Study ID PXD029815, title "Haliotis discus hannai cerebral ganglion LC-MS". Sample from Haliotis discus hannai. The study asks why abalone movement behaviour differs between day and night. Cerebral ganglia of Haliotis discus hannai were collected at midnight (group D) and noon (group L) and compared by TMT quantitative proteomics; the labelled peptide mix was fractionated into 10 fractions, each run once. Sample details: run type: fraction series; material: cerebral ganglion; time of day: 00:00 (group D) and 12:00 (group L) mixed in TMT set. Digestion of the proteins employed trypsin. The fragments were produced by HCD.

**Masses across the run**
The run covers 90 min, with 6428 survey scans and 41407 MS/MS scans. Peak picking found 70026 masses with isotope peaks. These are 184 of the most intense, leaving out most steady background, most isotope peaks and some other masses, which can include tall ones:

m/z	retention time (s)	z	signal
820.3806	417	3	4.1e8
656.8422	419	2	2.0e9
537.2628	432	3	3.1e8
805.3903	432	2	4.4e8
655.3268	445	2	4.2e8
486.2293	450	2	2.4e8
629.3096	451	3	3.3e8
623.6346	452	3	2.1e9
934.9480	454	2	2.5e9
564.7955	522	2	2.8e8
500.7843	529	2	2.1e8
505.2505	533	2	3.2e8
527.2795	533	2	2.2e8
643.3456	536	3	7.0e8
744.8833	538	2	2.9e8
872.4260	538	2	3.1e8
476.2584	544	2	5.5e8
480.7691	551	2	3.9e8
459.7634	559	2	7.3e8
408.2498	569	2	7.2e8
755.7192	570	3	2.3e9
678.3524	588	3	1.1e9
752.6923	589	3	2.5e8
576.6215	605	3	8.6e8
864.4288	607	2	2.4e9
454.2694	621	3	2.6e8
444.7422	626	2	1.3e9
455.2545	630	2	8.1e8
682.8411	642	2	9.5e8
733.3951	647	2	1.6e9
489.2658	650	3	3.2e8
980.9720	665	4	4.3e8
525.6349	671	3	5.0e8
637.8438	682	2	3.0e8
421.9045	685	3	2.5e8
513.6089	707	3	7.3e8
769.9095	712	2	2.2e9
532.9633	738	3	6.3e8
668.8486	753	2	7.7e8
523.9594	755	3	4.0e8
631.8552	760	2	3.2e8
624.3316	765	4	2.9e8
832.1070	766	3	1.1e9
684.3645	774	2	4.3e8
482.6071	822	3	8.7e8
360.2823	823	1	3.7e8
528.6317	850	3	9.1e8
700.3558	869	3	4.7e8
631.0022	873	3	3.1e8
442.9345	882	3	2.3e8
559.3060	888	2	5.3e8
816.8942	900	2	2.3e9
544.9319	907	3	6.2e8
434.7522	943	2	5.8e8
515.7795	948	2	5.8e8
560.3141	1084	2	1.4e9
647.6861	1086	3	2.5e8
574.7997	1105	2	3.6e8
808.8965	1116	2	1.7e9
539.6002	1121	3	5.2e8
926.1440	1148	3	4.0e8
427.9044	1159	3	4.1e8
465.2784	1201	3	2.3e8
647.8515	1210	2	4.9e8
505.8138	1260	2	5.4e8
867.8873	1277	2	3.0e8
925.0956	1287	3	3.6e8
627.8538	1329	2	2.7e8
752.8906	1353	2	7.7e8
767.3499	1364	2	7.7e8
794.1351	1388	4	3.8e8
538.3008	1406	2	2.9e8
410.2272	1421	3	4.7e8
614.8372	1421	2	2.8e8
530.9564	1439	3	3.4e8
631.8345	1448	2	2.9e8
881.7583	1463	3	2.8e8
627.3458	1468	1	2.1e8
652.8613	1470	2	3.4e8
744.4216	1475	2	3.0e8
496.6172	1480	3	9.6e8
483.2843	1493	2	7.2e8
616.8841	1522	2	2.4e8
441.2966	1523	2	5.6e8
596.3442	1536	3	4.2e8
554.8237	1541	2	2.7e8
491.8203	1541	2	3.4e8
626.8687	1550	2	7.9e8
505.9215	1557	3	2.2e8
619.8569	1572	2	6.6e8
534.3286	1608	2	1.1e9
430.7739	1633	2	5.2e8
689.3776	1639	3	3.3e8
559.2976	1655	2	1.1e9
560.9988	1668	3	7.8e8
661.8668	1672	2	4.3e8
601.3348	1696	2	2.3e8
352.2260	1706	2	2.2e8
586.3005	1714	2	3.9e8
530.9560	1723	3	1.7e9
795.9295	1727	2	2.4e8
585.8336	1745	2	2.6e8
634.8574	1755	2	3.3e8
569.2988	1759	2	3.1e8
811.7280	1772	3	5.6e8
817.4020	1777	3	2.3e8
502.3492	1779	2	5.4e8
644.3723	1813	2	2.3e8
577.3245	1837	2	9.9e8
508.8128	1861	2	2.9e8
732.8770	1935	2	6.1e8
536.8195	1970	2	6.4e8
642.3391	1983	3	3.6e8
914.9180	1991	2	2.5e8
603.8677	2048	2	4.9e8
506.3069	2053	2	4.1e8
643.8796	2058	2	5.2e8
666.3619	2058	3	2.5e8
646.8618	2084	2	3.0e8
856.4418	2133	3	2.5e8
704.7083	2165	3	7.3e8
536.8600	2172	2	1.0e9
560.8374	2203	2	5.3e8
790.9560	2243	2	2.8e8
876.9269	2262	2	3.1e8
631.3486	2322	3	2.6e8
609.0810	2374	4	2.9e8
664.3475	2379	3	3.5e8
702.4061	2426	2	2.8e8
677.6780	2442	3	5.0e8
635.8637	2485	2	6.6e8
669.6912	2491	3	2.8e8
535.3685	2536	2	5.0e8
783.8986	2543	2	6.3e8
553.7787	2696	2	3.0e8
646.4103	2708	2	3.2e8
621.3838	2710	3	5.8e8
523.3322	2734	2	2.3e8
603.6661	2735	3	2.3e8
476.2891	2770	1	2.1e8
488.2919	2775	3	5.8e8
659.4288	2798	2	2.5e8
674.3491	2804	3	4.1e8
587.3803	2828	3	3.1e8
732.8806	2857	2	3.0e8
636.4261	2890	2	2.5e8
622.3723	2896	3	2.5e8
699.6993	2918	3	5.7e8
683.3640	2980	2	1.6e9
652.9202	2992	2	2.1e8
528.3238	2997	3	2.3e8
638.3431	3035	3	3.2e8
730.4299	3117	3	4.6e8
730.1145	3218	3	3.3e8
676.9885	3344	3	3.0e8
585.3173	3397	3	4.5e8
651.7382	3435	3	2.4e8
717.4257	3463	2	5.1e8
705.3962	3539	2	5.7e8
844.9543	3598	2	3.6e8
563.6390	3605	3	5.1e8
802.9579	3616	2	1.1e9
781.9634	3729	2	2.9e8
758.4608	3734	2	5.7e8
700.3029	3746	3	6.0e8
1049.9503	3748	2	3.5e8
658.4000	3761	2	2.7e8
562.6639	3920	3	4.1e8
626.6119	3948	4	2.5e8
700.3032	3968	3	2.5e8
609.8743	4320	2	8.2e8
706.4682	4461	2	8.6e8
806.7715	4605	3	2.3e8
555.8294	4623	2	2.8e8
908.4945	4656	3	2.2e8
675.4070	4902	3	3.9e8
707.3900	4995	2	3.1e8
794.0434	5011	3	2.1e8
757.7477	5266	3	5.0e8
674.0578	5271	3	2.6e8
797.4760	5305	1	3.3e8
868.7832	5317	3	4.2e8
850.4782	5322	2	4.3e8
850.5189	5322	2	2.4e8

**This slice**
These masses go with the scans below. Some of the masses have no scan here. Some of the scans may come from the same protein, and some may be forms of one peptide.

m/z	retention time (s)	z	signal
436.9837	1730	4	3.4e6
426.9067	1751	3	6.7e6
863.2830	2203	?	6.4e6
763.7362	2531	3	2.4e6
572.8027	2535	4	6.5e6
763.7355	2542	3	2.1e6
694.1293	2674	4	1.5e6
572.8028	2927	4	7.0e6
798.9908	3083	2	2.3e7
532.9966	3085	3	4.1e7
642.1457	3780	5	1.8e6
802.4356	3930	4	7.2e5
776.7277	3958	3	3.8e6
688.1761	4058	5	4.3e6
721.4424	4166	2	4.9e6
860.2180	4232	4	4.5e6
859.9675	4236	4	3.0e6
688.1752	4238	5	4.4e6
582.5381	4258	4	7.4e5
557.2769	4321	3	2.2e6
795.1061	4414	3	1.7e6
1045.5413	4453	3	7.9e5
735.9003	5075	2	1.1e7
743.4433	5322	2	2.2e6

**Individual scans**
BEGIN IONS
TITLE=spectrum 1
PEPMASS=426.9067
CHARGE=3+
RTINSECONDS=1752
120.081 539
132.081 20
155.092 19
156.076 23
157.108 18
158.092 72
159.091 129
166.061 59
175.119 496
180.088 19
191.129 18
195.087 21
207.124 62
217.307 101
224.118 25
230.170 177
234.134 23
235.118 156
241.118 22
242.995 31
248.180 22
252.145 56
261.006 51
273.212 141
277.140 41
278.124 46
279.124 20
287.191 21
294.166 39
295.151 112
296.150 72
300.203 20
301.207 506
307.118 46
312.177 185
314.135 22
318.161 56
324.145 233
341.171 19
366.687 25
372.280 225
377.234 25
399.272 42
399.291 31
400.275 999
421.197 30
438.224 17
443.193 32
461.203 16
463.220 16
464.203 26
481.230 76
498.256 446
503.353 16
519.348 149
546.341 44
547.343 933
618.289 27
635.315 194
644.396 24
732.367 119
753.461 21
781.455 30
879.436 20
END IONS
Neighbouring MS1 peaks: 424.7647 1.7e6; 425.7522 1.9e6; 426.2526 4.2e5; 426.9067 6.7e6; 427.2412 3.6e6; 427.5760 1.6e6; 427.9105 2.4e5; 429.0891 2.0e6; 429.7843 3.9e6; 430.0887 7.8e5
Fragment ions: y1 +R 175.119; y2 +H 312.177; y3 +W 498.256; y4 +H 635.315; y4²⁺ 318.161; y5 +P 732.367; y5²⁺ 366.687; y6 +F 879.436; b1 +[TMT6plex]-A 301.207; b2 +V 400.275; b3 +F 547.343; b4 +P 644.396; b5 +H 781.455; y1-H2O 157.108; y1-NH3 158.092; y2-H2O 294.166; y2-NH3 295.151; y3-NH3 481.230; y3-NH3²⁺ 241.118; y4-NH3 618.289; a1 273.212; a2 372.280; a3 519.348; a5 753.461; internal-PH-CO 207.124; internal-PH 235.118; internal-HW-CO 296.150; internal-HW 324.145; internal-PHW 421.197; internal-HWH 461.203; F immonium 120.081; W immonium 159.091; whole tag 230.170
Candidate sequences:
* [TMT6plex]-AVFPHWHR 99%
Source protein: Hemocyanin type 1 (A0A7R6RYX0, Haliotis discus)

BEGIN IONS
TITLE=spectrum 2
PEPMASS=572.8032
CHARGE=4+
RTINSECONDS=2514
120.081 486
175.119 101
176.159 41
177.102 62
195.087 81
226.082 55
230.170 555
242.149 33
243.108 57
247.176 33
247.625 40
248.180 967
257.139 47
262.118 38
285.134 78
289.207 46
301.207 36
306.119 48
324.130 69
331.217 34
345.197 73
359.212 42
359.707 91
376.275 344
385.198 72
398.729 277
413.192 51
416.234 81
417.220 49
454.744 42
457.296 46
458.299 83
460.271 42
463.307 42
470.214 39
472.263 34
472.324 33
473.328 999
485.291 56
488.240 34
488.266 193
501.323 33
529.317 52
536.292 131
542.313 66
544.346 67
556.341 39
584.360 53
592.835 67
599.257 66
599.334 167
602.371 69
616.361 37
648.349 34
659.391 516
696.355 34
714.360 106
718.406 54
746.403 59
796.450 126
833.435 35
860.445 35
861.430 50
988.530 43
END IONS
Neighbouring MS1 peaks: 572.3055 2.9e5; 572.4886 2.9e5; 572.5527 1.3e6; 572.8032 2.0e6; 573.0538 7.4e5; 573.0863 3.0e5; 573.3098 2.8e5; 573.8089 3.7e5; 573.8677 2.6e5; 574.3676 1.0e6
Fragment ions: y1 +K[TMT6plex] 376.275; y2 +P 473.328; y3 +E 602.371; y4 +G 659.391; y5 +H 796.450; y5²⁺ 398.729; y6²⁺ +F 472.263; y8²⁺ +GA 536.292; y9²⁺ +L 592.835; b1 +[TMT6plex]-D 345.197; b6 714.360; b7 +F 861.430; y3-H2O 584.360; b6-H2O 696.355; a7 833.435; internal-HG 195.087; internal-QL 242.149; internal-NQ 243.108; internal-FH-CO 257.139; internal-FN 262.118; internal-FH 285.134; internal-HGE-H2O 306.119; internal-HGE 324.130; internal-GAFH 413.192; F immonium 120.081; whole tag 230.170
Candidate sequences:
* [TMT6plex]-DPSAGGFNQLGAFHGEPK[TMT6plex] as its M+1 isotope 99%
Source protein: Hemocyanin type 1 (A0A7R6RYX0, Haliotis discus)

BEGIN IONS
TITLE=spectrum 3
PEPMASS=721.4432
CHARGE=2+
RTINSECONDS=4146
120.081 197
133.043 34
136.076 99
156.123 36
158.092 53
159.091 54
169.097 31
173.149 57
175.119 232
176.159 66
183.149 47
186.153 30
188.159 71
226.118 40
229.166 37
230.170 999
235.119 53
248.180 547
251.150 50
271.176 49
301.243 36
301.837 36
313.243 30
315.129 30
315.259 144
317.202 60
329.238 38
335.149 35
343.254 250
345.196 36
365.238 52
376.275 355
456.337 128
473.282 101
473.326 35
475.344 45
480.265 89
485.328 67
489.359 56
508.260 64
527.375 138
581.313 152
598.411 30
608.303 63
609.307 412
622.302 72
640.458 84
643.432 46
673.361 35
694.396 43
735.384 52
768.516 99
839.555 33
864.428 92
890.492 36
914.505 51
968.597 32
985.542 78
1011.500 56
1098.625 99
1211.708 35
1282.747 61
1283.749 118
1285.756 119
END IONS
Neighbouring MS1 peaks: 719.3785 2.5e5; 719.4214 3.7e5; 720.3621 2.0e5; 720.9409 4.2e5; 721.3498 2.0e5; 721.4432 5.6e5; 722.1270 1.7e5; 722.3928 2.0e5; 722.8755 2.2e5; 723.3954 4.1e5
Fragment ions: y1 +R 175.119; y4 +NAL 473.282; y6 +AE 673.361; y8 +LQ 914.505; y9 +A 985.542; y10 +L 1098.625; b1 +[TMT6plex]-L 343.254; b2 +L 456.337; b3 +A 527.375; b4 +L 640.458; b5 +Q 768.516; b6 +A 839.555; b7 +E 968.597; y1-NH3 158.092; y2-NH3 271.176; a1 315.259; internal-AEN 315.129; whole tag 230.170
Candidate sequences:
* [TMT6plex]-LLALQAENALR as its M+1 isotope 99%
Source protein: Hemocyanin type 1 (A0A7R6RYX0, Haliotis discus)

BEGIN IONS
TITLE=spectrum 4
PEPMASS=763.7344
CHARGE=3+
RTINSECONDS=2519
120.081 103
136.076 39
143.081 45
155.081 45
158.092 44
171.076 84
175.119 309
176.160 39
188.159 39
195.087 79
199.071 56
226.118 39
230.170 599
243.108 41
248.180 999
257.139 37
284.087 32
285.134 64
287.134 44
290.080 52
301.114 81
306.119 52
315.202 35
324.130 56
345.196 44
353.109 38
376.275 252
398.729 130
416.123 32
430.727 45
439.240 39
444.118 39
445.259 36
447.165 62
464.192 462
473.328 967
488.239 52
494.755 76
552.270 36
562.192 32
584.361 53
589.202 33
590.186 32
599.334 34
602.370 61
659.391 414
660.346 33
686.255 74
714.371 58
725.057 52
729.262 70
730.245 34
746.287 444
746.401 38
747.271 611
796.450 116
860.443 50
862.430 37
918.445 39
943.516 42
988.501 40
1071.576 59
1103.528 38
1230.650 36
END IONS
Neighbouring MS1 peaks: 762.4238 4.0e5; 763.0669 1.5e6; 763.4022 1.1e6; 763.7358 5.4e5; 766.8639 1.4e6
Fragment ions: y1 +K[TMT6plex] 376.275; y2 +P 473.328; y3 +E 602.370; y4 +G 659.391; y5 +H 796.450; y5²⁺ 398.729; y6 +F 943.516; y8 +GA 1071.576; b1 +[TMT6plex]-D 345.196; b9 1103.528; y3-H2O 584.361; internal-HGE-H2O 306.119; internal-HGE 324.130; F immonium 120.081; whole tag 230.170
Candidate sequences:
* [TMT6plex]-DPSAGGFNQLGAFHGEPK[TMT6plex] as its M+2 isotope 99%
Source protein: Hemocyanin type 1 (A0A7R6RYX0, Haliotis discus)

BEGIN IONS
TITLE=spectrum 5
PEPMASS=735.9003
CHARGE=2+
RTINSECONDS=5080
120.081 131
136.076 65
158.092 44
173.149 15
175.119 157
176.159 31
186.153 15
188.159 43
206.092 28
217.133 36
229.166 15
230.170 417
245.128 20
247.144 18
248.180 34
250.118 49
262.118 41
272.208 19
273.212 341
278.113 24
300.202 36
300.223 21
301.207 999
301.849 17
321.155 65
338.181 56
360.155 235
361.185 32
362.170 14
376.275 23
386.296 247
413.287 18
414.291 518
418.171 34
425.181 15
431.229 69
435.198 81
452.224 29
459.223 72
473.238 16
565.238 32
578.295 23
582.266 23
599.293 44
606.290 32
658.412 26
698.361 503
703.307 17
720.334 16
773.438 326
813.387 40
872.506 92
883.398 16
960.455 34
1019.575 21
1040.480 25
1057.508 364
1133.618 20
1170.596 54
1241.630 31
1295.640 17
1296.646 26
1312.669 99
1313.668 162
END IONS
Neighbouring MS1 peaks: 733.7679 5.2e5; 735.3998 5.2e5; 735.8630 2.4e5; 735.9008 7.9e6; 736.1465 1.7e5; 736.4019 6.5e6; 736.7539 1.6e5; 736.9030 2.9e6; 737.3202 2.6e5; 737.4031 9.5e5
Fragment ions: y1 +R 175.119; y2 +Y 338.181; y3 +N 452.224; y4 +F 599.293; y5 +V 698.361; y6 +D 813.387; y7 +F 960.455; y8 +P 1057.508; y9 +I 1170.596; b1 +[TMT6plex]-A 301.207; b2 +I 414.291; b4 +PF 658.412; b5 +D 773.438; b6 +V 872.506; b7 +F 1019.575; b8 +N 1133.618; y1-NH3 158.092; y2-NH3 321.155; y3-NH3 435.198; y4-NH3 582.266; y8-NH3 1040.480; a1 273.212; a2 386.296; internal-PF-CO 217.133; internal-PF 245.128; internal-VF 247.144; internal-NY-CO 250.118; internal-FN 262.118; internal-NY 278.113; internal-PFD 360.155; internal-VFN 361.185; internal-FDV 362.170; internal-FNY 425.181; internal-PFDV 459.223; internal-IPFD 473.238; internal-PFDVF 606.290; internal-PFDVFN 720.334; F immonium 120.081; Y immonium 136.076; whole tag 230.170
Candidate sequences:
* [TMT6plex]-AIPFDVFNYR 99%
Source protein: Hemocyanin type 1 (A0A7R6RYX0, Haliotis discus)

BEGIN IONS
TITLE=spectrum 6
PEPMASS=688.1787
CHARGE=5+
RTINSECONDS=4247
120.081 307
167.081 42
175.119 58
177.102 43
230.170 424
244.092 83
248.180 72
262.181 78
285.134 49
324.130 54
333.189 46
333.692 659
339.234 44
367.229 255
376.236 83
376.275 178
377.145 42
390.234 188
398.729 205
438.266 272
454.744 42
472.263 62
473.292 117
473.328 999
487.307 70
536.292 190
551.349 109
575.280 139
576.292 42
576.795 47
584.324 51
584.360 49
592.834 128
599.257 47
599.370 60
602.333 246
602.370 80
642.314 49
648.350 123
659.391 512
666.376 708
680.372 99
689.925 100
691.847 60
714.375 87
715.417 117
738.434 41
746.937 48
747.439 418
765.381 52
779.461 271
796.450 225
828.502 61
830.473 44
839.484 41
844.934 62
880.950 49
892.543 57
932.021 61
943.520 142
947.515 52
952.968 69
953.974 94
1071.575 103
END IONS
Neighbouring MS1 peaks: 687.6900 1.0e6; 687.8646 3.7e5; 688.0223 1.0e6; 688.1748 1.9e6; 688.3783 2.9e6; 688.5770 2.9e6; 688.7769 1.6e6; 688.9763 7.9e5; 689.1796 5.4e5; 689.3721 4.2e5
Fragment ions: y1 +K[TMT6plex] 376.275; y2 +P 473.328; y3 +E 602.370; y4 +G 659.391; y5 +H 796.450; y5²⁺ 398.729; y6 +F 943.520; y6²⁺ 472.263; y8 +GA 1071.575; y8²⁺ 536.292; y9²⁺ +L 592.834; b1 +[TMT6plex]-H 367.229; b2 +A 438.266; b3 +L 551.349; b4 +D 666.376; b4²⁺ 333.692; b5 +L 779.461; b5²⁺ 390.234; b6 +L 892.543; b8²⁺ +EK[TMT6plex] 689.925; b9²⁺ +D 747.439; b11²⁺ +PS 839.484; b14²⁺ +AGG 932.021; y3-H2O 584.360; y9-NH3²⁺ 584.324; b9-H2O²⁺ 738.434; b11-H2O²⁺ 830.473; a1 339.234; internal-FH 285.134; internal-HGE 324.130; internal-K[TMT6plex]D 473.292; internal-EK[TMT6plex] 487.307; internal-EK[TMT6plex]D 602.333; internal-LEK[TMT6plex]D 715.417; F immonium 120.081; whole tag 230.170
Candidate sequences:
* [TMT6plex]-HALDLLEK[TMT6plex]DPSAGGFNQLGAFHGEPK[TMT6plex] as its M+1 isotope 65%
* [TMT6plex]-HALDLLEK[TMT6plex]DPSAGGFN[Deamidated]QLGAFHGEPK[TMT6plex] 15%
* [TMT6plex]-HALDLLEK[TMT6plex]DPSAGGFNQ[Deamidated]LGAFHGEPK[TMT6plex] 10%
Source protein: Hemocyanin type 1 (A0A7R6RYX0, Haliotis discus)

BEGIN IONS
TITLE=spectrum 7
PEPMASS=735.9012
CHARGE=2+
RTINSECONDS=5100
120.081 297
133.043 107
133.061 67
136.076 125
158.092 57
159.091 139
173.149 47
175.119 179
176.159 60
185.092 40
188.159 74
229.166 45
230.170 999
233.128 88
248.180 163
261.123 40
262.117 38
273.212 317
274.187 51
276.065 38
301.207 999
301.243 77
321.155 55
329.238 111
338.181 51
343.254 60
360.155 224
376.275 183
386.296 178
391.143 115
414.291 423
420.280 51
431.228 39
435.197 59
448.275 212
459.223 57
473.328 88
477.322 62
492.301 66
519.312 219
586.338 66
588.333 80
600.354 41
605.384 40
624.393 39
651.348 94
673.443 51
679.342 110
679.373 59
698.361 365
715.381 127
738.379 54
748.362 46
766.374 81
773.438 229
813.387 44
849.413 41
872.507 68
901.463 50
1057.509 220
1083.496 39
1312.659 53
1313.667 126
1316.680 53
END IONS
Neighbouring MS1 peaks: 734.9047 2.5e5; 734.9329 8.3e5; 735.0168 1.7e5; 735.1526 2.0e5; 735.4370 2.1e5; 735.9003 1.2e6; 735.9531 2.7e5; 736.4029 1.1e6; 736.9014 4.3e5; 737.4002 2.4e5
The same precursor as scan 5 and at about the same time. Shared peaks include that scan's b2, b5, b6, y1, y2, y5, y6 and y8.
Fragment ions: y1 +R 175.119; y2 +Y 338.181; y5 +VFN 698.361; y6 +D 813.387; y8 +PF 1057.509; b1 +[TMT6plex]-A 301.207; b2 +I 414.291; b5 +PFD 773.438; b6 +V 872.507; y1-NH3 158.092; y2-NH3 321.155; y3-NH3 435.197; a1 273.212; a2 386.296; internal-FN 262.117; internal-PFD 360.155; internal-PFDV 459.223; F immonium 120.081; Y immonium 136.076; whole tag 230.170
Candidate sequences:
* [TMT6plex]-AIPFDVFNYR 99%
Source protein: Hemocyanin type 1 (A0A7R6RYX0, Haliotis discus)

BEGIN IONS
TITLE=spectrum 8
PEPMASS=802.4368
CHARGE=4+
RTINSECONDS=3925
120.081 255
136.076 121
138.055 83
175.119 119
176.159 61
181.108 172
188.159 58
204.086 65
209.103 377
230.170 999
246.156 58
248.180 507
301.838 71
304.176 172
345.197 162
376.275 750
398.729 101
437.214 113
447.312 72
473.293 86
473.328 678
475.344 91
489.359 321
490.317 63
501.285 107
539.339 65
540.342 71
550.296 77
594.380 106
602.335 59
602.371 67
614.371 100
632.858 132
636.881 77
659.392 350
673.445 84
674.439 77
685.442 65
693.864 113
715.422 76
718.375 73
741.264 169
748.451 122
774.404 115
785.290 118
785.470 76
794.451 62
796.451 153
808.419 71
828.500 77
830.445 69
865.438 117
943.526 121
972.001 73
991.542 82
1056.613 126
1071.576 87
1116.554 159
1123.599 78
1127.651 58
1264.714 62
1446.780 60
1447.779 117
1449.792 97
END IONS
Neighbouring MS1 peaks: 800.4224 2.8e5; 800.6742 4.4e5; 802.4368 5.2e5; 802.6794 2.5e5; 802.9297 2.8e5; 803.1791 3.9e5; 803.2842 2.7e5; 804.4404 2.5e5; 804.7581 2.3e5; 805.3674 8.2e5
Fragment ions: y1 +K[TMT6plex] 376.275; y2 +P 473.328; y3 +E 602.371; y4 +G 659.392; y5 +H 796.451; y5²⁺ 398.729; y6 +F 943.526; y8 +GA 1071.576; y17²⁺ 972.001; b2 +HA 209.103; b4 +LD 437.214; b5 +L 550.296; b9 1264.714; b9²⁺ 632.858; b3-H2O 304.176; b20-H2O²⁺ 1123.599; a2 181.108; internal-K[TMT6plex]D 473.293; internal-EK[TMT6plex]D 602.335; internal-LEK[TMT6plex]D 715.422; F immonium 120.081; whole tag 230.170
Candidate sequences:
* HALDLLEK[TMT6plex]DPSAGGFNQLGAFHGEPK[TMT6plex] 90%
Source protein: Hemocyanin type 1 (A0A7R6RYX0, Haliotis discus)

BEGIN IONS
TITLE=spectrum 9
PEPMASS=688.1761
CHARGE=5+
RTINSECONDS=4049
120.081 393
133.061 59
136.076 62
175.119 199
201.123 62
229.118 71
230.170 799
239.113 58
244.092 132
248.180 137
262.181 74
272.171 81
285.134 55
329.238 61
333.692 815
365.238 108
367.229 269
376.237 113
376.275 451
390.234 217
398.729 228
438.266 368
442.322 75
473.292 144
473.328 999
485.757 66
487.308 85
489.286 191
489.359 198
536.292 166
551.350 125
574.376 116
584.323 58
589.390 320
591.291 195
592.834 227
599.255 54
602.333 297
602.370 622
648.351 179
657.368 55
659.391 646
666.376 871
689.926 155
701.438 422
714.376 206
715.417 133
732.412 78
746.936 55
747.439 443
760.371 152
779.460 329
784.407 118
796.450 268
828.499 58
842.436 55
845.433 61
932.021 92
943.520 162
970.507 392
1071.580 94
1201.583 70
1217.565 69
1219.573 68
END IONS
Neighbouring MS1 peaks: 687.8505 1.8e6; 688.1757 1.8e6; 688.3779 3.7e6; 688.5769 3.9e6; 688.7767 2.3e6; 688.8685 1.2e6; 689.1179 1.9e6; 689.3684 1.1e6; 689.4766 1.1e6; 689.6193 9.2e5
Relative to scan 8, the neutral mass is about 230.13 Da heavier. The peaks in common include that scan's y1, y2, y3, y4, y5, y5²⁺, y6 and y8.
Fragment ions: y1 +K[TMT6plex] 376.275; y2 +P 473.328; y3 +E 602.370; y4 +G 659.391; y5 +H 796.450; y5²⁺ 398.729; y6 +F 943.520; y8 +GA 1071.580; y8²⁺ 536.292; y9²⁺ +L 592.834; y11²⁺ +N[Deamidated]Q 714.376; b1 +[TMT6plex]-H 367.229; b2 +A 438.266; b3 +L 551.350; b4 +D 666.376; b4²⁺ 333.692; b5 +L 779.460; b5²⁺ 390.234; b8²⁺ +LEK[TMT6plex] 689.926; b9²⁺ +D 747.439; b14²⁺ 932.021; y9-NH3²⁺ 584.323; y10-NH3²⁺ 648.351; internal-LD-CO 201.123; internal-LD 229.118; internal-N[Deamidated]Q 244.092; internal-FH 285.134; internal-K[TMT6plex]D 473.292; internal-EK[TMT6plex] 487.308; internal-EK[TMT6plex]D 602.333; internal-LEK[TMT6plex]D 715.417; F immonium 120.081; whole tag 230.170
Candidate sequences:
* [TMT6plex]-HALDLLEK[TMT6plex]DPSAGGFN[Deamidated]QLGAFHGEPK[TMT6plex] 55%
* [TMT6plex]-HALDLLEK[TMT6plex]DPSAGGFNQ[Deamidated]LGAFHGEPK[TMT6plex] 35%
* [TMT6plex]-HALDLLEK[TMT6plex]DPSAGGFNQLGAFHGEPK[TMT6plex] as its M+1 isotope 5%
Source protein: Hemocyanin type 1 (A0A7R6RYX0, Haliotis discus)

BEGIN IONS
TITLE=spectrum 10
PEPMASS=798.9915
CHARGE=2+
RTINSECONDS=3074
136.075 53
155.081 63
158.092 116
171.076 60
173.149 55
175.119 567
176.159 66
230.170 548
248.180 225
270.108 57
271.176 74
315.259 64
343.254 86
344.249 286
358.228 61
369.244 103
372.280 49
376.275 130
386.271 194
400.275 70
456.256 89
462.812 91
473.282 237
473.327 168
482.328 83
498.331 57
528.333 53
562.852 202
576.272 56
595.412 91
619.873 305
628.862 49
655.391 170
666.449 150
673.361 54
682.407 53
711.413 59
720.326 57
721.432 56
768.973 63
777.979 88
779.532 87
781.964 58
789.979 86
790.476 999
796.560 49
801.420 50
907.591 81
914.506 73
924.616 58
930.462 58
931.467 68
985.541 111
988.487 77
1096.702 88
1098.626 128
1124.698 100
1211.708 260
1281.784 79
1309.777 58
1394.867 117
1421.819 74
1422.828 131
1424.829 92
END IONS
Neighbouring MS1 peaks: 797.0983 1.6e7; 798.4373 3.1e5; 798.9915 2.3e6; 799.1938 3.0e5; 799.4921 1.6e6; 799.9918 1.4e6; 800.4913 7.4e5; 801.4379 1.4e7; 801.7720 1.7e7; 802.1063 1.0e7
Fragment ions: y1 +R 175.119; y4 +NAL 473.282; y6 +AE 673.361; y7 +Q 801.420; y8 +L 914.506; y9 +A 985.541; y10 +L 1098.626; y11 +L 1211.708; b1 +[TMT6plex]-R 386.271; b5 796.560; b6 +Q 924.616; b6²⁺ 462.812; b7²⁺ +A 498.331; b8 +E 1124.698; b8²⁺ 562.852; b9²⁺ +N 619.873; b10 +A 1309.777; b10²⁺ 655.391; y1-NH3 158.092; y2-NH3 271.176; y4-NH3 456.256; b2-NH3 482.328; b3-NH3 595.412; b4-NH3 666.449; b5-NH3 779.532; b6-NH3 907.591; a8 1096.702; a10 1281.784; parent-H2O²⁺ 789.979; parent-NH3²⁺ 790.476; whole tag 230.170
Candidate sequences:
* [TMT6plex]-RLLALQAENALR 99%
Source protein: Hemocyanin type 1 (A0A7R6RYX0, Haliotis discus)

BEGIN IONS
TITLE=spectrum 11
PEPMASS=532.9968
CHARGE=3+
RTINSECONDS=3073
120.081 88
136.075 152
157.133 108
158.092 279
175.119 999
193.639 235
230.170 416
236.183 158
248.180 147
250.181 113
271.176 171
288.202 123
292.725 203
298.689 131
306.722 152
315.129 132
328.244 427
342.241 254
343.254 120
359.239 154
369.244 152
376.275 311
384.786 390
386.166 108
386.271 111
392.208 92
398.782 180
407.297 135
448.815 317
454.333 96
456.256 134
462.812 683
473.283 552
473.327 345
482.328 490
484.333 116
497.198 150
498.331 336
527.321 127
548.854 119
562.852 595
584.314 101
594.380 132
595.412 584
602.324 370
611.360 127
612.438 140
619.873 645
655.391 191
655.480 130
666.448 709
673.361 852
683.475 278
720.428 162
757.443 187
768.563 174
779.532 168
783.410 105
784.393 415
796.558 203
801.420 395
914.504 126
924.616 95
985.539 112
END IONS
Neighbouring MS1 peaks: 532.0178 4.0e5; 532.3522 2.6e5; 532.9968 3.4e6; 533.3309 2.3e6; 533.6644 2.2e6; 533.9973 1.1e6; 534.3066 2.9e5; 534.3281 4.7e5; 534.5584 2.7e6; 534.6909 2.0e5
The same neutral mass as scan 10, at another charge and at about the same time. Shared peaks include that scan's b9²⁺, b10²⁺, y1, y4, y6, y7, y8 and y9.
Fragment ions: y1 +R 175.119; y2 +L 288.202; y3 +A 359.239; y4 +N 473.283; y5 +E 602.324; y6 +A 673.361; y7 +Q 801.420; y8 +L 914.504; y9 +A 985.539; b1 +[TMT6plex]-R 386.271; b1²⁺ 193.639; b2²⁺ +L 250.181; b3 +L 612.438; b3²⁺ 306.722; b4 +A 683.475; b4²⁺ 342.241; b5 +L 796.558; b5²⁺ 398.782; b6 +Q 924.616; b6²⁺ 462.812; b7²⁺ +A 498.331; b8²⁺ +E 562.852; b9²⁺ +N 619.873; b10²⁺ +A 655.391; y1-NH3 158.092; y2-NH3 271.176; y4-NH3 456.256; y5-H2O 584.314; y7-H2O 783.410; y7-NH3 784.393; y7-H2O²⁺ 392.208; b2-NH3 482.328; b3-NH3 595.412; b4-NH3 666.448; b5-NH3 779.532; b9-NH3²⁺ 611.360; a4 655.480; a5 768.563; parent-NH3³⁺ 527.321; internal-AEN 315.129; internal-AENA 386.166; whole tag 230.170
Candidate sequences:
* [TMT6plex]-RLLALQAENALR 99%
Source protein: Hemocyanin type 1 (A0A7R6RYX0, Haliotis discus)

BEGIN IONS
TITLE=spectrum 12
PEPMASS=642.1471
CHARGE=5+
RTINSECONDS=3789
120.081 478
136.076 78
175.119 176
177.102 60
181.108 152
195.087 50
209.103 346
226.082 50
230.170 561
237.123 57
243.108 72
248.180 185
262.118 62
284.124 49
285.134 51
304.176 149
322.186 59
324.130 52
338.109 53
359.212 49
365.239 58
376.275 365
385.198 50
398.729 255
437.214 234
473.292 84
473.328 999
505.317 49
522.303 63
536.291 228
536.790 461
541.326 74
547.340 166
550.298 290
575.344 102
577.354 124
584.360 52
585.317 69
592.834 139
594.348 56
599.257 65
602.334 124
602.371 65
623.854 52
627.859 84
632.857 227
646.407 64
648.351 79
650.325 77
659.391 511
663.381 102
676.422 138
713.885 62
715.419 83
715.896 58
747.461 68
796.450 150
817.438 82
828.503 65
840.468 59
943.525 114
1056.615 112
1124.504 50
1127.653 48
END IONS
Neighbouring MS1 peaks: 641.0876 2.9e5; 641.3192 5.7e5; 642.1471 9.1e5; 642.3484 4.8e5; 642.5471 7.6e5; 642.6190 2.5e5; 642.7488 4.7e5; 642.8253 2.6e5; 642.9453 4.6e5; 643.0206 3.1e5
The same neutral mass as scan 8, at another charge, but 2 min earlier. Recurring here: that scan's b9²⁺, y1, y2, y3, y4, y5, y5²⁺ and y6.
Fragment ions: y1 +K[TMT6plex] 376.275; y2 +P 473.328; y3 +E 602.371; y4 +G 659.391; y5 +H 796.450; y5²⁺ 398.729; y6 +F 943.525; y8²⁺ +GA 536.291; y9²⁺ +L 592.834; y11²⁺ +NQ 713.885; b2 +HA 209.103; b3 +L 322.186; b4 +D 437.214; b5 +L 550.298; b6 +L 663.381; b8²⁺ +EK[TMT6plex] 575.344; b9²⁺ +D 632.857; b14²⁺ 817.438; y3-H2O 584.360; y10-NH3²⁺ 648.351; b3-H2O 304.176; b9-H2O²⁺ 623.854; b11-H2O²⁺ 715.896; a2 181.108; a5 522.303; internal-HG 195.087; internal-NQ 243.108; internal-FN 262.118; internal-GEP 284.124; internal-FH 285.134; internal-HGE 324.130; internal-K[TMT6plex]D 473.292; internal-EK[TMT6plex]D 602.334; internal-LEK[TMT6plex]D 715.419; F immonium 120.081; whole tag 230.170
Candidate sequences:
* HALDLLEK[TMT6plex]DPSAGGFNQLGAFHGEPK[TMT6plex] 99%
Source protein: Hemocyanin type 1 (A0A7R6RYX0, Haliotis discus)

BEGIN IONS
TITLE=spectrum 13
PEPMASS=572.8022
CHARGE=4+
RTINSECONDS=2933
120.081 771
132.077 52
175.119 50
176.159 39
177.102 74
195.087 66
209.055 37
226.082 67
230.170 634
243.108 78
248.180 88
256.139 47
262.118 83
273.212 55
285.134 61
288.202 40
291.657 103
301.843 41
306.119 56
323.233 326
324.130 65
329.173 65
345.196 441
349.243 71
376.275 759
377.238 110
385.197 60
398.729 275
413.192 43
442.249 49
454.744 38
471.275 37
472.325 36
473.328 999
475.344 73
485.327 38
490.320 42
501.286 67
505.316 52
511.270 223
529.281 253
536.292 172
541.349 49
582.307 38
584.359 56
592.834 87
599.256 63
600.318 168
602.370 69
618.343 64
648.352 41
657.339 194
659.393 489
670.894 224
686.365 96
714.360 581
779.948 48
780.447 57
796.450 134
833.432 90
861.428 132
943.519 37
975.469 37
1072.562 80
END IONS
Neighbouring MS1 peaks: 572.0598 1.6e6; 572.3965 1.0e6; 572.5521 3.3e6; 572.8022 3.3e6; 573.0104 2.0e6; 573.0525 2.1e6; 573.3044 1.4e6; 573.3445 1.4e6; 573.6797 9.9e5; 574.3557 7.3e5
Fragment ions: y1 +K[TMT6plex] 376.275; y2 +P 473.328; y3 +E 602.370; y4 +G 659.393; y5 +H 796.450; y5²⁺ 398.729; y6 +F 943.519; y8²⁺ +GA 536.292; y9²⁺ +L 592.834; b1 +[TMT6plex]-D 345.196; b2 +P 442.249; b3 +S 529.281; b4 +A 600.318; b5 +G 657.339; b6 +G 714.360; b7 +F 861.428; b8 +N 975.469; y3-H2O 584.359; y10-NH3²⁺ 648.352; b3-H2O 511.270; b4-H2O 582.307; a3 501.286; a6 686.365; a7 833.432; internal-HG 195.087; internal-NQ 243.108; internal-FN 262.118; internal-FH 285.134; internal-HGE-H2O 306.119; internal-HGE 324.130; internal-GAFH 413.192; F immonium 120.081; whole tag 230.170
Candidate sequences:
* [TMT6plex]-DPSAGGFNQLGAFHGEPK[TMT6plex] as its M+1 isotope 99%
Source protein: Hemocyanin type 1 (A0A7R6RYX0, Haliotis discus)

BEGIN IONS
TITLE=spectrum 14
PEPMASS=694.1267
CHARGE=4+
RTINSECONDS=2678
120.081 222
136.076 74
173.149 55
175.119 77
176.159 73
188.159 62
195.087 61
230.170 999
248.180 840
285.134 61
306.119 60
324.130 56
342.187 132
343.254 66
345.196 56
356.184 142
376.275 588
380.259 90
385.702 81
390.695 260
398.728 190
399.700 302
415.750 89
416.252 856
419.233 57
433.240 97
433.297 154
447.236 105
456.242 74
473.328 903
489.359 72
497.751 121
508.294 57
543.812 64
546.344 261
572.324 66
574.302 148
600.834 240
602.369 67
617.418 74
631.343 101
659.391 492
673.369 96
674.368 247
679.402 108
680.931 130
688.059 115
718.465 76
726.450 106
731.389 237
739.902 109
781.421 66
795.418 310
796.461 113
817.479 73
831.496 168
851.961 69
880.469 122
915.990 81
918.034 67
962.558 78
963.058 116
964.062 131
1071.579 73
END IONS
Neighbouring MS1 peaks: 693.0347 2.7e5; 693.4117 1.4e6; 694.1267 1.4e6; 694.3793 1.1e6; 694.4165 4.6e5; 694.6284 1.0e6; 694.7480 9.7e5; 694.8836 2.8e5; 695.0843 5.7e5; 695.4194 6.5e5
Relative to scan 12, this peptide measures about 433.22 Da lighter. Recurring here: scan 12's y1, y2, y3, y4 and y5²⁺. Shifted by that mass, divided by the ion's charge: scan 12's b9²⁺ to 416.252 (b3²⁺ here), b14²⁺ to 600.834 (b8²⁺ here).
Fragment ions: y1 +K[TMT6plex] 376.275; y2 +P 473.328; y3 +E 602.369; y4 +G 659.391; y5²⁺ +H 398.728; y8 +GAF 1071.579; b3 +[TMT6plex]-EK[TMT6plex]D 831.496; b3²⁺ 416.252; b5²⁺ +PS 508.294; b6²⁺ +A 543.812; b7²⁺ +G 572.324; b8²⁺ +G 600.834; b9²⁺ +F 674.368; b10²⁺ +N 731.389; b11²⁺ +Q 795.418; b12²⁺ +L 851.961; b13²⁺ +G 880.469; b14²⁺ +A 915.990; internal-HG 195.087; internal-FH 285.134; internal-HGE-H2O 306.119; internal-HGE 324.130; F immonium 120.081; whole tag 230.170
Candidate sequences:
* [TMT6plex]-EK[TMT6plex]DPSAGGFNQLGAFHGEPK[TMT6plex] 99%
Source protein: Hemocyanin type 1 (A0A7R6RYX0, Haliotis discus)

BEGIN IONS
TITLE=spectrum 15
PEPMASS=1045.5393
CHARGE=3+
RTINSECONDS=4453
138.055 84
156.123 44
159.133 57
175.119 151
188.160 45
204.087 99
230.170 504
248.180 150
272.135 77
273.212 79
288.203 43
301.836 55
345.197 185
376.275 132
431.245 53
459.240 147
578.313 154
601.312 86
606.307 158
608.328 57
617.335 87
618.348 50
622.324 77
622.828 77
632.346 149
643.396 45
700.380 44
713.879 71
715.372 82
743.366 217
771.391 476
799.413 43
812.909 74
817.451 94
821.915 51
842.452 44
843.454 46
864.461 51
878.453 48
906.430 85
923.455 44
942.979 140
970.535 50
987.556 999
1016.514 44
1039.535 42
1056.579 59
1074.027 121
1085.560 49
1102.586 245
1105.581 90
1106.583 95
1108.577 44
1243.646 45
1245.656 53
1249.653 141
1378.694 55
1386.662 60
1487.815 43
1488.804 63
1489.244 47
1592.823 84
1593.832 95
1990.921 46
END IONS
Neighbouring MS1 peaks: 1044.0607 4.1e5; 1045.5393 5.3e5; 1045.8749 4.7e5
Fragment ions: y1 +R 175.119; y5 617.335; y7 +SI 817.451; y9 +GL 987.556; y10 +N[Deamidated] 1102.586; y11 +F 1249.653; y12 +E 1378.694; y14 +TL 1592.823; b1 +[TMT6plex]-D 345.197; b2 +N 459.240; b3 +F 606.307; b4 +H 743.366; b5 +Y 906.430; b6²⁺ +K[TMT6plex] 632.346; b7²⁺ +Y 713.879; b8²⁺ +D 771.391; b9²⁺ +T 821.915; b10²⁺ +L 878.453; b11²⁺ +E 942.979; b12²⁺ +F 1016.514; b13²⁺ +N[Deamidated] 1074.027; y2-NH3 272.135; y9-NH3 970.535; y10-NH3 1085.560; y17-H2O²⁺ 1105.581; b9-H2O²⁺ 812.909; a2 431.245; a3 578.313; a4 715.372; parent-NH3³⁺ 1039.535; internal-YK[TMT6plex]YD 799.413; whole tag 230.170; y14+i 1593.832
Candidate sequences:
* [TMT6plex]-DNFHYK[TMT6plex]YDTLEFN[Deamidated]GLSISQLNR as its M+1 isotope 90%
Source protein: Hemocyanin type 1 (A0A7R6RYX0, Haliotis discus)

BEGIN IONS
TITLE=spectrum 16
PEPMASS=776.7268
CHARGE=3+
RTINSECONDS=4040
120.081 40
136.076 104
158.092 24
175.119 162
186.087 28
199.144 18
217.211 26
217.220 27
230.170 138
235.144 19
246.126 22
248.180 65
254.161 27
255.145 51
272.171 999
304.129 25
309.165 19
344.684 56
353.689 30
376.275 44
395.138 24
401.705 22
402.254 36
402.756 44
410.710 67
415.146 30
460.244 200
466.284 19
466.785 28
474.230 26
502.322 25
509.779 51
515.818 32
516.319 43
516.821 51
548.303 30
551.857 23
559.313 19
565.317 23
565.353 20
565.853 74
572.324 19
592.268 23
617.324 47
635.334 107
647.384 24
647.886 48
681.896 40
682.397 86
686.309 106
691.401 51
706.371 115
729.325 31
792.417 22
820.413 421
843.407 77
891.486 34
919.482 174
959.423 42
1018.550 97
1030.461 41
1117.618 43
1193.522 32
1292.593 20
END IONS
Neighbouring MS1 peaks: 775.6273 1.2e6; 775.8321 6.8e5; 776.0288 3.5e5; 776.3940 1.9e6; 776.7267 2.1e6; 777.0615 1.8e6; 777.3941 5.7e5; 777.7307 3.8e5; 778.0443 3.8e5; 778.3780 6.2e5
Fragment ions: y1 +R 175.119; y5 592.268; y6 +H 729.325; b3 +[TMT6plex]-YTA 565.317; b5 +YD 843.407; y1-NH3 158.092; a2 466.284; F immonium 120.081; Y immonium 136.076; whole tag 230.170
Candidate sequences:
* [TMT6plex]-YTAYDPIFFLHHSNTDR as its M+2 isotope 50%
Source protein: Hemocyanin type 1 (A0A7R6RYX0, Haliotis discus), if the peptide is right

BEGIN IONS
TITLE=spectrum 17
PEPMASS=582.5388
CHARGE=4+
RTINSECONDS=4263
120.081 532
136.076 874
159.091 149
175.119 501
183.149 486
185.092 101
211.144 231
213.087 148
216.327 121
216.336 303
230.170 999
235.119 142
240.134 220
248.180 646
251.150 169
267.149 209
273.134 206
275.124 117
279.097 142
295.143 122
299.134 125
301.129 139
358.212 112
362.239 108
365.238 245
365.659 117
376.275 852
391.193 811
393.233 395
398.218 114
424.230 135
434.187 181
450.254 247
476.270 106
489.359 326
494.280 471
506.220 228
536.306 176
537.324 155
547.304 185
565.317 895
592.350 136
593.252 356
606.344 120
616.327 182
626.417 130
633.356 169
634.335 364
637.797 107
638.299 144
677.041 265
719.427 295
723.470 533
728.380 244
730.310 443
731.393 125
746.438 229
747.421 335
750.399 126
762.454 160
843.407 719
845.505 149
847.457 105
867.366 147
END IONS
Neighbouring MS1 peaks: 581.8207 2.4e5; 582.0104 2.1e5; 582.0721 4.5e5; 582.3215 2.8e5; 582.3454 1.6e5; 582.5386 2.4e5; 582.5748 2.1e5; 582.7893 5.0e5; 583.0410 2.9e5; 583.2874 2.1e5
Fragment ions: y1 +R 175.119; y3 +TD 391.193; y4 +N[Deamidated] 506.220; y5 +S 593.252; y6 +H 730.310; y6²⁺ 365.659; y7 +H 867.366; y7²⁺ 434.187; y10²⁺ +FFL 637.797; b1 +[TMT6plex]-Y 393.233; b2 +T 494.280; b3 +A 565.317; b4 +Y 728.380; b5 +D 843.407; b2-H2O 476.270; b3-H2O 547.304; a1 365.238; a3 537.324; internal-PI-CO 183.149; internal-DP-CO 185.092; internal-PI 211.144; internal-DP 213.087; internal-LH 251.150; internal-FF-CO 267.149; internal-HH 275.124; internal-YD 279.097; internal-FF 295.143; internal-PIF 358.212; internal-FLH 398.218; F immonium 120.081; Y immonium 136.076; whole tag 230.170; y10²⁺+i 638.299
Candidate sequences:
* [TMT6plex]-YTAYDPIFFLHHSN[Deamidated]TDR 99%
Source protein: Hemocyanin type 1 (A0A7R6RYX0, Haliotis discus)

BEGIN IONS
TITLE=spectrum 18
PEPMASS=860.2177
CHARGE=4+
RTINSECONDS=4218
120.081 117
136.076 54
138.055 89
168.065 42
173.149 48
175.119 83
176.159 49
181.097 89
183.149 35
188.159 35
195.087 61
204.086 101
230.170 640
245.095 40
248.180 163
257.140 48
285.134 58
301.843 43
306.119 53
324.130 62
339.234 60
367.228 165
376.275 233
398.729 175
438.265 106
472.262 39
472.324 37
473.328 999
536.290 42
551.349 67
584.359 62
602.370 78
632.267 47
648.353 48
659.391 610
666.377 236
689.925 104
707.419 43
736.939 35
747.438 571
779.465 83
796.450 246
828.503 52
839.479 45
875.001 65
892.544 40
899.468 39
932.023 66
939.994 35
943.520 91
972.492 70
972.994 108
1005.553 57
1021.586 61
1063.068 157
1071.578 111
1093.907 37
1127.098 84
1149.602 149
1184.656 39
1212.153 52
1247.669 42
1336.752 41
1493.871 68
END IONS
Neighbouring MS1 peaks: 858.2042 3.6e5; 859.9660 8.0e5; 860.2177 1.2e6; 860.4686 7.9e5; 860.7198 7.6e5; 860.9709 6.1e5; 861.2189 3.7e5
Fragment ions: y1 +K[TMT6plex] 376.275; y2 +P 473.328; y3 +E 602.370; y4 +G 659.391; y5 +H 796.450; y5²⁺ 398.729; y6 +F 943.520; y6²⁺ 472.262; y8 +GA 1071.578; y8²⁺ 536.290; y9 +L 1184.656; y17²⁺ 972.492; b1 +[TMT6plex]-H 367.228; b2 +A 438.265; b3 +L 551.349; b4 +D 666.377; b5 +L 779.465; b6 +L 892.544; b7 +E 1021.586; b8²⁺ +K[TMT6plex] 689.925; b9 +D 1493.871; b9²⁺ 747.438; b11²⁺ +PS 839.479; b12²⁺ +A 875.001; b14²⁺ +GG 932.023; b15²⁺ +F 1005.553; b16²⁺ +N[Deamidated] 1063.068; b17²⁺ +Q 1127.098; b19²⁺ +LG 1212.153; b20²⁺ +A 1247.669; y3-H2O 584.359; y10-NH3²⁺ 648.353; a1 339.234; internal-HG 195.087; internal-FH-CO 257.140; internal-FH 285.134; internal-HGE-H2O 306.119; internal-HGE 324.130; F immonium 120.081; whole tag 230.170; y17²⁺+i 972.994
Candidate sequences:
* [TMT6plex]-HALDLLEK[TMT6plex]DPSAGGFN[Deamidated]QLGAFHGEPK[TMT6plex] as its M+1 isotope 90%
Source protein: Hemocyanin type 1 (A0A7R6RYX0, Haliotis discus)

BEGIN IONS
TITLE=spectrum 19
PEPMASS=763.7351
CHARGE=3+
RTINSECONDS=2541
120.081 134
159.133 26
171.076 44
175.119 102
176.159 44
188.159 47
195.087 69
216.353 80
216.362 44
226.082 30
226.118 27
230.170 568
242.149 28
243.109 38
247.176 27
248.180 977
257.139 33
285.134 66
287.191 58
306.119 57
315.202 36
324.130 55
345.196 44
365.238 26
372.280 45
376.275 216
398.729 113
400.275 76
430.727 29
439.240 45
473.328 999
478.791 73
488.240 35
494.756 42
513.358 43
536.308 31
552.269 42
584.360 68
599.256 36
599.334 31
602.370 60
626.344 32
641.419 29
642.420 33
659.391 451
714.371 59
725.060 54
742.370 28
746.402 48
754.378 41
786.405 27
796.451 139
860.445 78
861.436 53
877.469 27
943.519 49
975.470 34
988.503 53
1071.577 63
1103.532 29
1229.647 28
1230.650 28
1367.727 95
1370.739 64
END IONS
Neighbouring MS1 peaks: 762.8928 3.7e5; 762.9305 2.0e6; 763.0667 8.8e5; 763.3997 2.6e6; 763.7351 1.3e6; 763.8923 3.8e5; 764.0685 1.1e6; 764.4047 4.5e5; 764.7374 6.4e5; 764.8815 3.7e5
Fragment ions: y1 +K[TMT6plex] 376.275; y2 +P 473.328; y3 +E 602.370; y4 +G 659.391; y5 +H 796.451; y5²⁺ 398.729; y6 +F 943.519; y8 +GA 1071.577; b1 +[TMT6plex]-D 345.196; b7 861.436; b8 +N 975.470; b9 +Q 1103.532; y3-H2O 584.360; internal-HG 195.087; internal-QL 242.149; internal-NQ 243.109; internal-FH-CO 257.139; internal-FH 285.134; internal-HGE-H2O 306.119; internal-HGE 324.130; F immonium 120.081; whole tag 230.170
Candidate sequences:
* [TMT6plex]-DPSAGGFNQLGAFHGEPK[TMT6plex] as its M+2 isotope 99%
Source protein: Hemocyanin type 1 (A0A7R6RYX0, Haliotis discus)

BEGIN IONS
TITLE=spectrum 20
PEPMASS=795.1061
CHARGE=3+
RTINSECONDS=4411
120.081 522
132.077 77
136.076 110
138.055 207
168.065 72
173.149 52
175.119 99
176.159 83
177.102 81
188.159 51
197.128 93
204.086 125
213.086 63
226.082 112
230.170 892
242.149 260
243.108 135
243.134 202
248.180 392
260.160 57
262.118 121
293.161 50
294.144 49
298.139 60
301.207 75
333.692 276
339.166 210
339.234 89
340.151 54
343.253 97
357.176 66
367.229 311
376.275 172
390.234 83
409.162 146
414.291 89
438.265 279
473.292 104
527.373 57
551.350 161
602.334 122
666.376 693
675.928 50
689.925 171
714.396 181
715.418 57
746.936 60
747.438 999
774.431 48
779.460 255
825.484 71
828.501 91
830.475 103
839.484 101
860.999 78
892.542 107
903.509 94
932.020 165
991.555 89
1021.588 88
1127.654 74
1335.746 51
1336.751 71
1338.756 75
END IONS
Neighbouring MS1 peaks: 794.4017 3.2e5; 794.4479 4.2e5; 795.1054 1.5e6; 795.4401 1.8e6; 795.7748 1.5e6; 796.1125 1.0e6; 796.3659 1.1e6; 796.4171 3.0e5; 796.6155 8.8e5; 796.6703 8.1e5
Fragment ions: y2 +QL 260.160; b1 +[TMT6plex]-H 367.229; b2 +A 438.265; b3 +L 551.350; b4 +D 666.376; b4²⁺ 333.692; b5 +L 779.460; b5²⁺ 390.234; b6 +L 892.542; b7 +E 1021.588; b8²⁺ +K[TMT6plex] 689.925; b9²⁺ +D 747.438; b11²⁺ +PS 839.484; b13²⁺ +AG 903.509; b14²⁺ +G 932.020; y2-H2O 242.149; y2-NH3 243.134; y3-NH3 357.176; b11-H2O²⁺ 830.475; a1 339.234; internal-DP 213.086; internal-NQ 243.108; internal-FN 262.118; internal-K[TMT6plex]D 473.292; internal-EK[TMT6plex]D 602.334; internal-LEK[TMT6plex]D 715.418; F immonium 120.081; whole tag 230.170
Candidate sequences:
* [TMT6plex]-HALDLLEK[TMT6plex]DPSAGGFNQL 99%
Source protein: Hemocyanin type 1 (A0A7R6RYX0, Haliotis discus)

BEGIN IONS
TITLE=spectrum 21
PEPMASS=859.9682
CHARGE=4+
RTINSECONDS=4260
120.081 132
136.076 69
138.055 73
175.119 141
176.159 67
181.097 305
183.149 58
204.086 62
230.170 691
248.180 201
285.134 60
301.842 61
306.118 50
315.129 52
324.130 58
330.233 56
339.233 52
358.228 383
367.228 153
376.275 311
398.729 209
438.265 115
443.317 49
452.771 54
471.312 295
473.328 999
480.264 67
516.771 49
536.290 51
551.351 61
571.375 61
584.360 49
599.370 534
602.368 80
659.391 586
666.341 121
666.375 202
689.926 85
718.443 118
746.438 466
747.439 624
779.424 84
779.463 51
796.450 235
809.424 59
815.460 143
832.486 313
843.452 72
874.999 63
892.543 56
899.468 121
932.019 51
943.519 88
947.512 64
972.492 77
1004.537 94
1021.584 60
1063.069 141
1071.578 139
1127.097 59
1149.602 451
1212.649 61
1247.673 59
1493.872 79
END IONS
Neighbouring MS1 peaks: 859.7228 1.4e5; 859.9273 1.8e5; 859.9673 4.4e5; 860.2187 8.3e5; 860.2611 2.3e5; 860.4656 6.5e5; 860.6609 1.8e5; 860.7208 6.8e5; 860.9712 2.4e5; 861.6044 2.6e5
Relative to scan 8, the neutral mass is about 230.13 Da heavier. The peaks in common include scan 8's y1, y2, y3, y4, y5, y5²⁺, y6 and y8.
Fragment ions: y1 +K[TMT6plex] 376.275; y2 +P 473.328; y3 +E 602.368; y4 +G 659.391; y5 +H 796.450; y5²⁺ 398.729; y6 +F 943.519; y8 +GA 1071.578; y8²⁺ 536.290; y17²⁺ 972.492; b1 +[TMT6plex]-H 367.228; b2 +A 438.265; b3 +L 551.351; b4 +D 666.375; b5 +L 779.463; b6 +L 892.543; b7 +E 1021.584; b8²⁺ +K[TMT6plex] 689.926; b9 +D 1493.872; b9²⁺ 747.439; b12²⁺ +PSA 874.999; b14²⁺ +GG 932.019; b16²⁺ +FN[Deamidated] 1063.069; b17²⁺ +Q 1127.097; b20²⁺ +LGA 1247.673; y3-H2O 584.360; y5-NH3 779.424; a1 339.233; internal-FH 285.134; internal-HGE-H2O 306.118; internal-HGE 324.130; F immonium 120.081; whole tag 230.170
Candidate sequences:
* [TMT6plex]-HALDLLEK[TMT6plex]DPSAGGFN[Deamidated]QLGAFHGEPK[TMT6plex] 95%
Source protein: Hemocyanin type 1 (A0A7R6RYX0, Haliotis discus)

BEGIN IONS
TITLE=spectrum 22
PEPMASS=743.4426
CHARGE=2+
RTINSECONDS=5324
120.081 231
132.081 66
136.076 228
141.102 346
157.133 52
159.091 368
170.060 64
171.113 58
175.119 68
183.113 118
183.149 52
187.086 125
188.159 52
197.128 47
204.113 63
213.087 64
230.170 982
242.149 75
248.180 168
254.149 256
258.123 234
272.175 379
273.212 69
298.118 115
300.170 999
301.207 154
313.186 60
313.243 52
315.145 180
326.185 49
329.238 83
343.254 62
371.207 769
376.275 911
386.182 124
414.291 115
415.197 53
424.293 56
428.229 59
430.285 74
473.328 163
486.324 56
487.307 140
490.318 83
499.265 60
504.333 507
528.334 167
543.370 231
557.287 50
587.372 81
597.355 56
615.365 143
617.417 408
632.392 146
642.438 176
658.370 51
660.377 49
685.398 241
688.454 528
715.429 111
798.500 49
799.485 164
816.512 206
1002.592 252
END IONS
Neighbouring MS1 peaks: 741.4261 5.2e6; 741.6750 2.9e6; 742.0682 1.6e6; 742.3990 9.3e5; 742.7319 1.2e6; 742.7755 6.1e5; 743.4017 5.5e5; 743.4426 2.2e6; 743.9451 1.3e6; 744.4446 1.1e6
Fragment ions: y1 +K[TMT6plex] 376.275; y2 +Q 504.333; y3 +L 617.417; y4 +A 688.454; y5 +Q 816.512; y6 +W 1002.592; b2 +LW 300.170; b3 +A 371.207; y2-H2O 486.324; y2-NH3 487.307; y5-NH3 799.485; a2 272.175; internal-LQ 242.149; internal-WA 258.123; internal-QAL 313.186; internal-WQ 315.145; internal-WQA 386.182; internal-IWQ 428.229; internal-AIWQ 499.265; internal-WAIW 557.287; W immonium 159.091; whole tag 230.170
Candidate sequences:
* LWAIWQALQK[TMT6plex] 50%
* IWAIWQALQK[TMT6plex] 50%
Source protein: Hemocyanin type 1 (A0A7R6RYX0, Haliotis discus)

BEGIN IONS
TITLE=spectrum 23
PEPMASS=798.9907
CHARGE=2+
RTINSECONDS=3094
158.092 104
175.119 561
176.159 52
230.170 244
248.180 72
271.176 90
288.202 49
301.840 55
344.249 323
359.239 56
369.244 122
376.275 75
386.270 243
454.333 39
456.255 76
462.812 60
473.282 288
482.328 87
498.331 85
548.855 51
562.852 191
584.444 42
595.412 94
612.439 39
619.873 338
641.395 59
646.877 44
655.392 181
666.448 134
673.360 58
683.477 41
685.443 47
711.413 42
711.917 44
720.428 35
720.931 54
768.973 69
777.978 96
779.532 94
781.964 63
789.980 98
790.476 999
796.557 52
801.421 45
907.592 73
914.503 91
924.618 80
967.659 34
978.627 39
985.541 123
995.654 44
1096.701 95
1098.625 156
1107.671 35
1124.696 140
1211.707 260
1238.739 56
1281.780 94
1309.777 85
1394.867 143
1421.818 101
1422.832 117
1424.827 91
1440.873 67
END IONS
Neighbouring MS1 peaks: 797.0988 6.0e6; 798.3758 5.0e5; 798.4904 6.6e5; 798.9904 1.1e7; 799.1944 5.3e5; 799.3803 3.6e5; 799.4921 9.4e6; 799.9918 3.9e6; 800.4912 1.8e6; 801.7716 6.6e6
Same precursor as scan 10 and at about the same time. The peaks in common include scan 10's y1, y4, y6, y7, y8, y9, y10 and y11.
Fragment ions: y1 +R 175.119; y2 +L 288.202; y3 +A 359.239; y4 +N 473.282; y6 +AE 673.360; y7 +Q 801.421; y8 +L 914.503; y9 +A 985.541; y10 +L 1098.625; y11 +L 1211.707; b1 +[TMT6plex]-R 386.270; b3 +LL 612.439; b4 +A 683.477; b5 +L 796.557; b6 +Q 924.618; b6²⁺ 462.812; b7 +A 995.654; b7²⁺ 498.331; b8 +E 1124.696; b8²⁺ 562.852; b9 +N 1238.739; b9²⁺ 619.873; b10 +A 1309.777; b10²⁺ 655.392; y1-NH3 158.092; y2-NH3 271.176; y4-NH3 456.255; b2-NH3 482.328; b3-NH3 595.412; b4-NH3 666.448; b5-NH3 779.532; b6-NH3 907.592; b7-NH3 978.627; b8-NH3 1107.671; b10-NH3²⁺ 646.877; a3 584.444; a7 967.659; a8 1096.701; a10 1281.780; parent-H2O²⁺ 789.980; parent-NH3²⁺ 790.476; whole tag 230.170
Candidate sequences:
* [TMT6plex]-RLLALQAENALR 99%
Source protein: Hemocyanin type 1 (A0A7R6RYX0, Haliotis discus)

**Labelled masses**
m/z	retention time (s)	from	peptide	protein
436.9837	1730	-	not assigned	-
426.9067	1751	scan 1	[TMT6plex]-AVFPHWHR	Hemocyanin type 1 (A0A7R6RYX0)
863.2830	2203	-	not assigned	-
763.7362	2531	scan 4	[TMT6plex]-DPSAGGFNQLGAFHGEPK[TMT6plex] as its M+2 isotope	Hemocyanin type 1 (A0A7R6RYX0)
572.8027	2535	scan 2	[TMT6plex]-DPSAGGFNQLGAFHGEPK[TMT6plex] as its M+1 isotope	Hemocyanin type 1 (A0A7R6RYX0)
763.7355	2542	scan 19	[TMT6plex]-DPSAGGFNQLGAFHGEPK[TMT6plex] as its M+2 isotope	Hemocyanin type 1 (A0A7R6RYX0)
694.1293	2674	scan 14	[TMT6plex]-EK[TMT6plex]DPSAGGFNQLGAFHGEPK[TMT6plex]	Hemocyanin type 1 (A0A7R6RYX0)
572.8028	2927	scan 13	[TMT6plex]-DPSAGGFNQLGAFHGEPK[TMT6plex] as its M+1 isotope	Hemocyanin type 1 (A0A7R6RYX0)
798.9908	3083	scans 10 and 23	[TMT6plex]-RLLALQAENALR	Hemocyanin type 1 (A0A7R6RYX0)
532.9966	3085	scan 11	[TMT6plex]-RLLALQAENALR	Hemocyanin type 1 (A0A7R6RYX0)
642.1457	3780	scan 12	HALDLLEK[TMT6plex]DPSAGGFNQLGAFHGEPK[TMT6plex]	Hemocyanin type 1 (A0A7R6RYX0)
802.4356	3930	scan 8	HALDLLEK[TMT6plex]DPSAGGFNQLGAFHGEPK[TMT6plex]	Hemocyanin type 1 (A0A7R6RYX0)
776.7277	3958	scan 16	[TMT6plex]-YTAYDPIFFLHHSNTDR as its M+2 isotope (uncertain)	Hemocyanin type 1 (A0A7R6RYX0), if the peptide is right
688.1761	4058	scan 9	[TMT6plex]-HALDLLEK[TMT6plex]DPSAGGFN[Deamidated]QLGAFHGEPK[TMT6plex] (modification uncertain)	Hemocyanin type 1 (A0A7R6RYX0)
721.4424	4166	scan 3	[TMT6plex]-LLALQAENALR as its M+1 isotope	Hemocyanin type 1 (A0A7R6RYX0)
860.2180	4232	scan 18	[TMT6plex]-HALDLLEK[TMT6plex]DPSAGGFN[Deamidated]QLGAFHGEPK[TMT6plex] as its M+1 isotope	Hemocyanin type 1 (A0A7R6RYX0)
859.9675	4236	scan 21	[TMT6plex]-HALDLLEK[TMT6plex]DPSAGGFN[Deamidated]QLGAFHGEPK[TMT6plex]	Hemocyanin type 1 (A0A7R6RYX0)
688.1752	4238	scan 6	[TMT6plex]-HALDLLEK[TMT6plex]DPSAGGFNQLGAFHGEPK[TMT6plex] as its M+1 isotope (modification uncertain)	Hemocyanin type 1 (A0A7R6RYX0)
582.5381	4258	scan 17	[TMT6plex]-YTAYDPIFFLHHSN[Deamidated]TDR	Hemocyanin type 1 (A0A7R6RYX0)
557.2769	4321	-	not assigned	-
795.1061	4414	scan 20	[TMT6plex]-HALDLLEK[TMT6plex]DPSAGGFNQL	Hemocyanin type 1 (A0A7R6RYX0)
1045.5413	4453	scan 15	[TMT6plex]-DNFHYK[TMT6plex]YDTLEFN[Deamidated]GLSISQLNR as its M+1 isotope	Hemocyanin type 1 (A0A7R6RYX0)
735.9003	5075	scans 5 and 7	[TMT6plex]-AIPFDVFNYR	Hemocyanin type 1 (A0A7R6RYX0)
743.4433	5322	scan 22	LWAIWQALQK[TMT6plex] (I or L uncertain)	Hemocyanin type 1 (A0A7R6RYX0)

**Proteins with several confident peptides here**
- Scans 1, 2, 3, 4, 5, 6, 7, 8, 9, 10, 11, 12, 13, 14, 15, 17, 18, 19, 20, 21, 22 and 23: 11 peptides of Hemocyanin type 1 (A0A7R6RYX0, Haliotis discus). These scans cover residues 872-897, 916-934, 1052-1078 and 1117-1148 of its 3420 residues. Scan 16 may belong here too.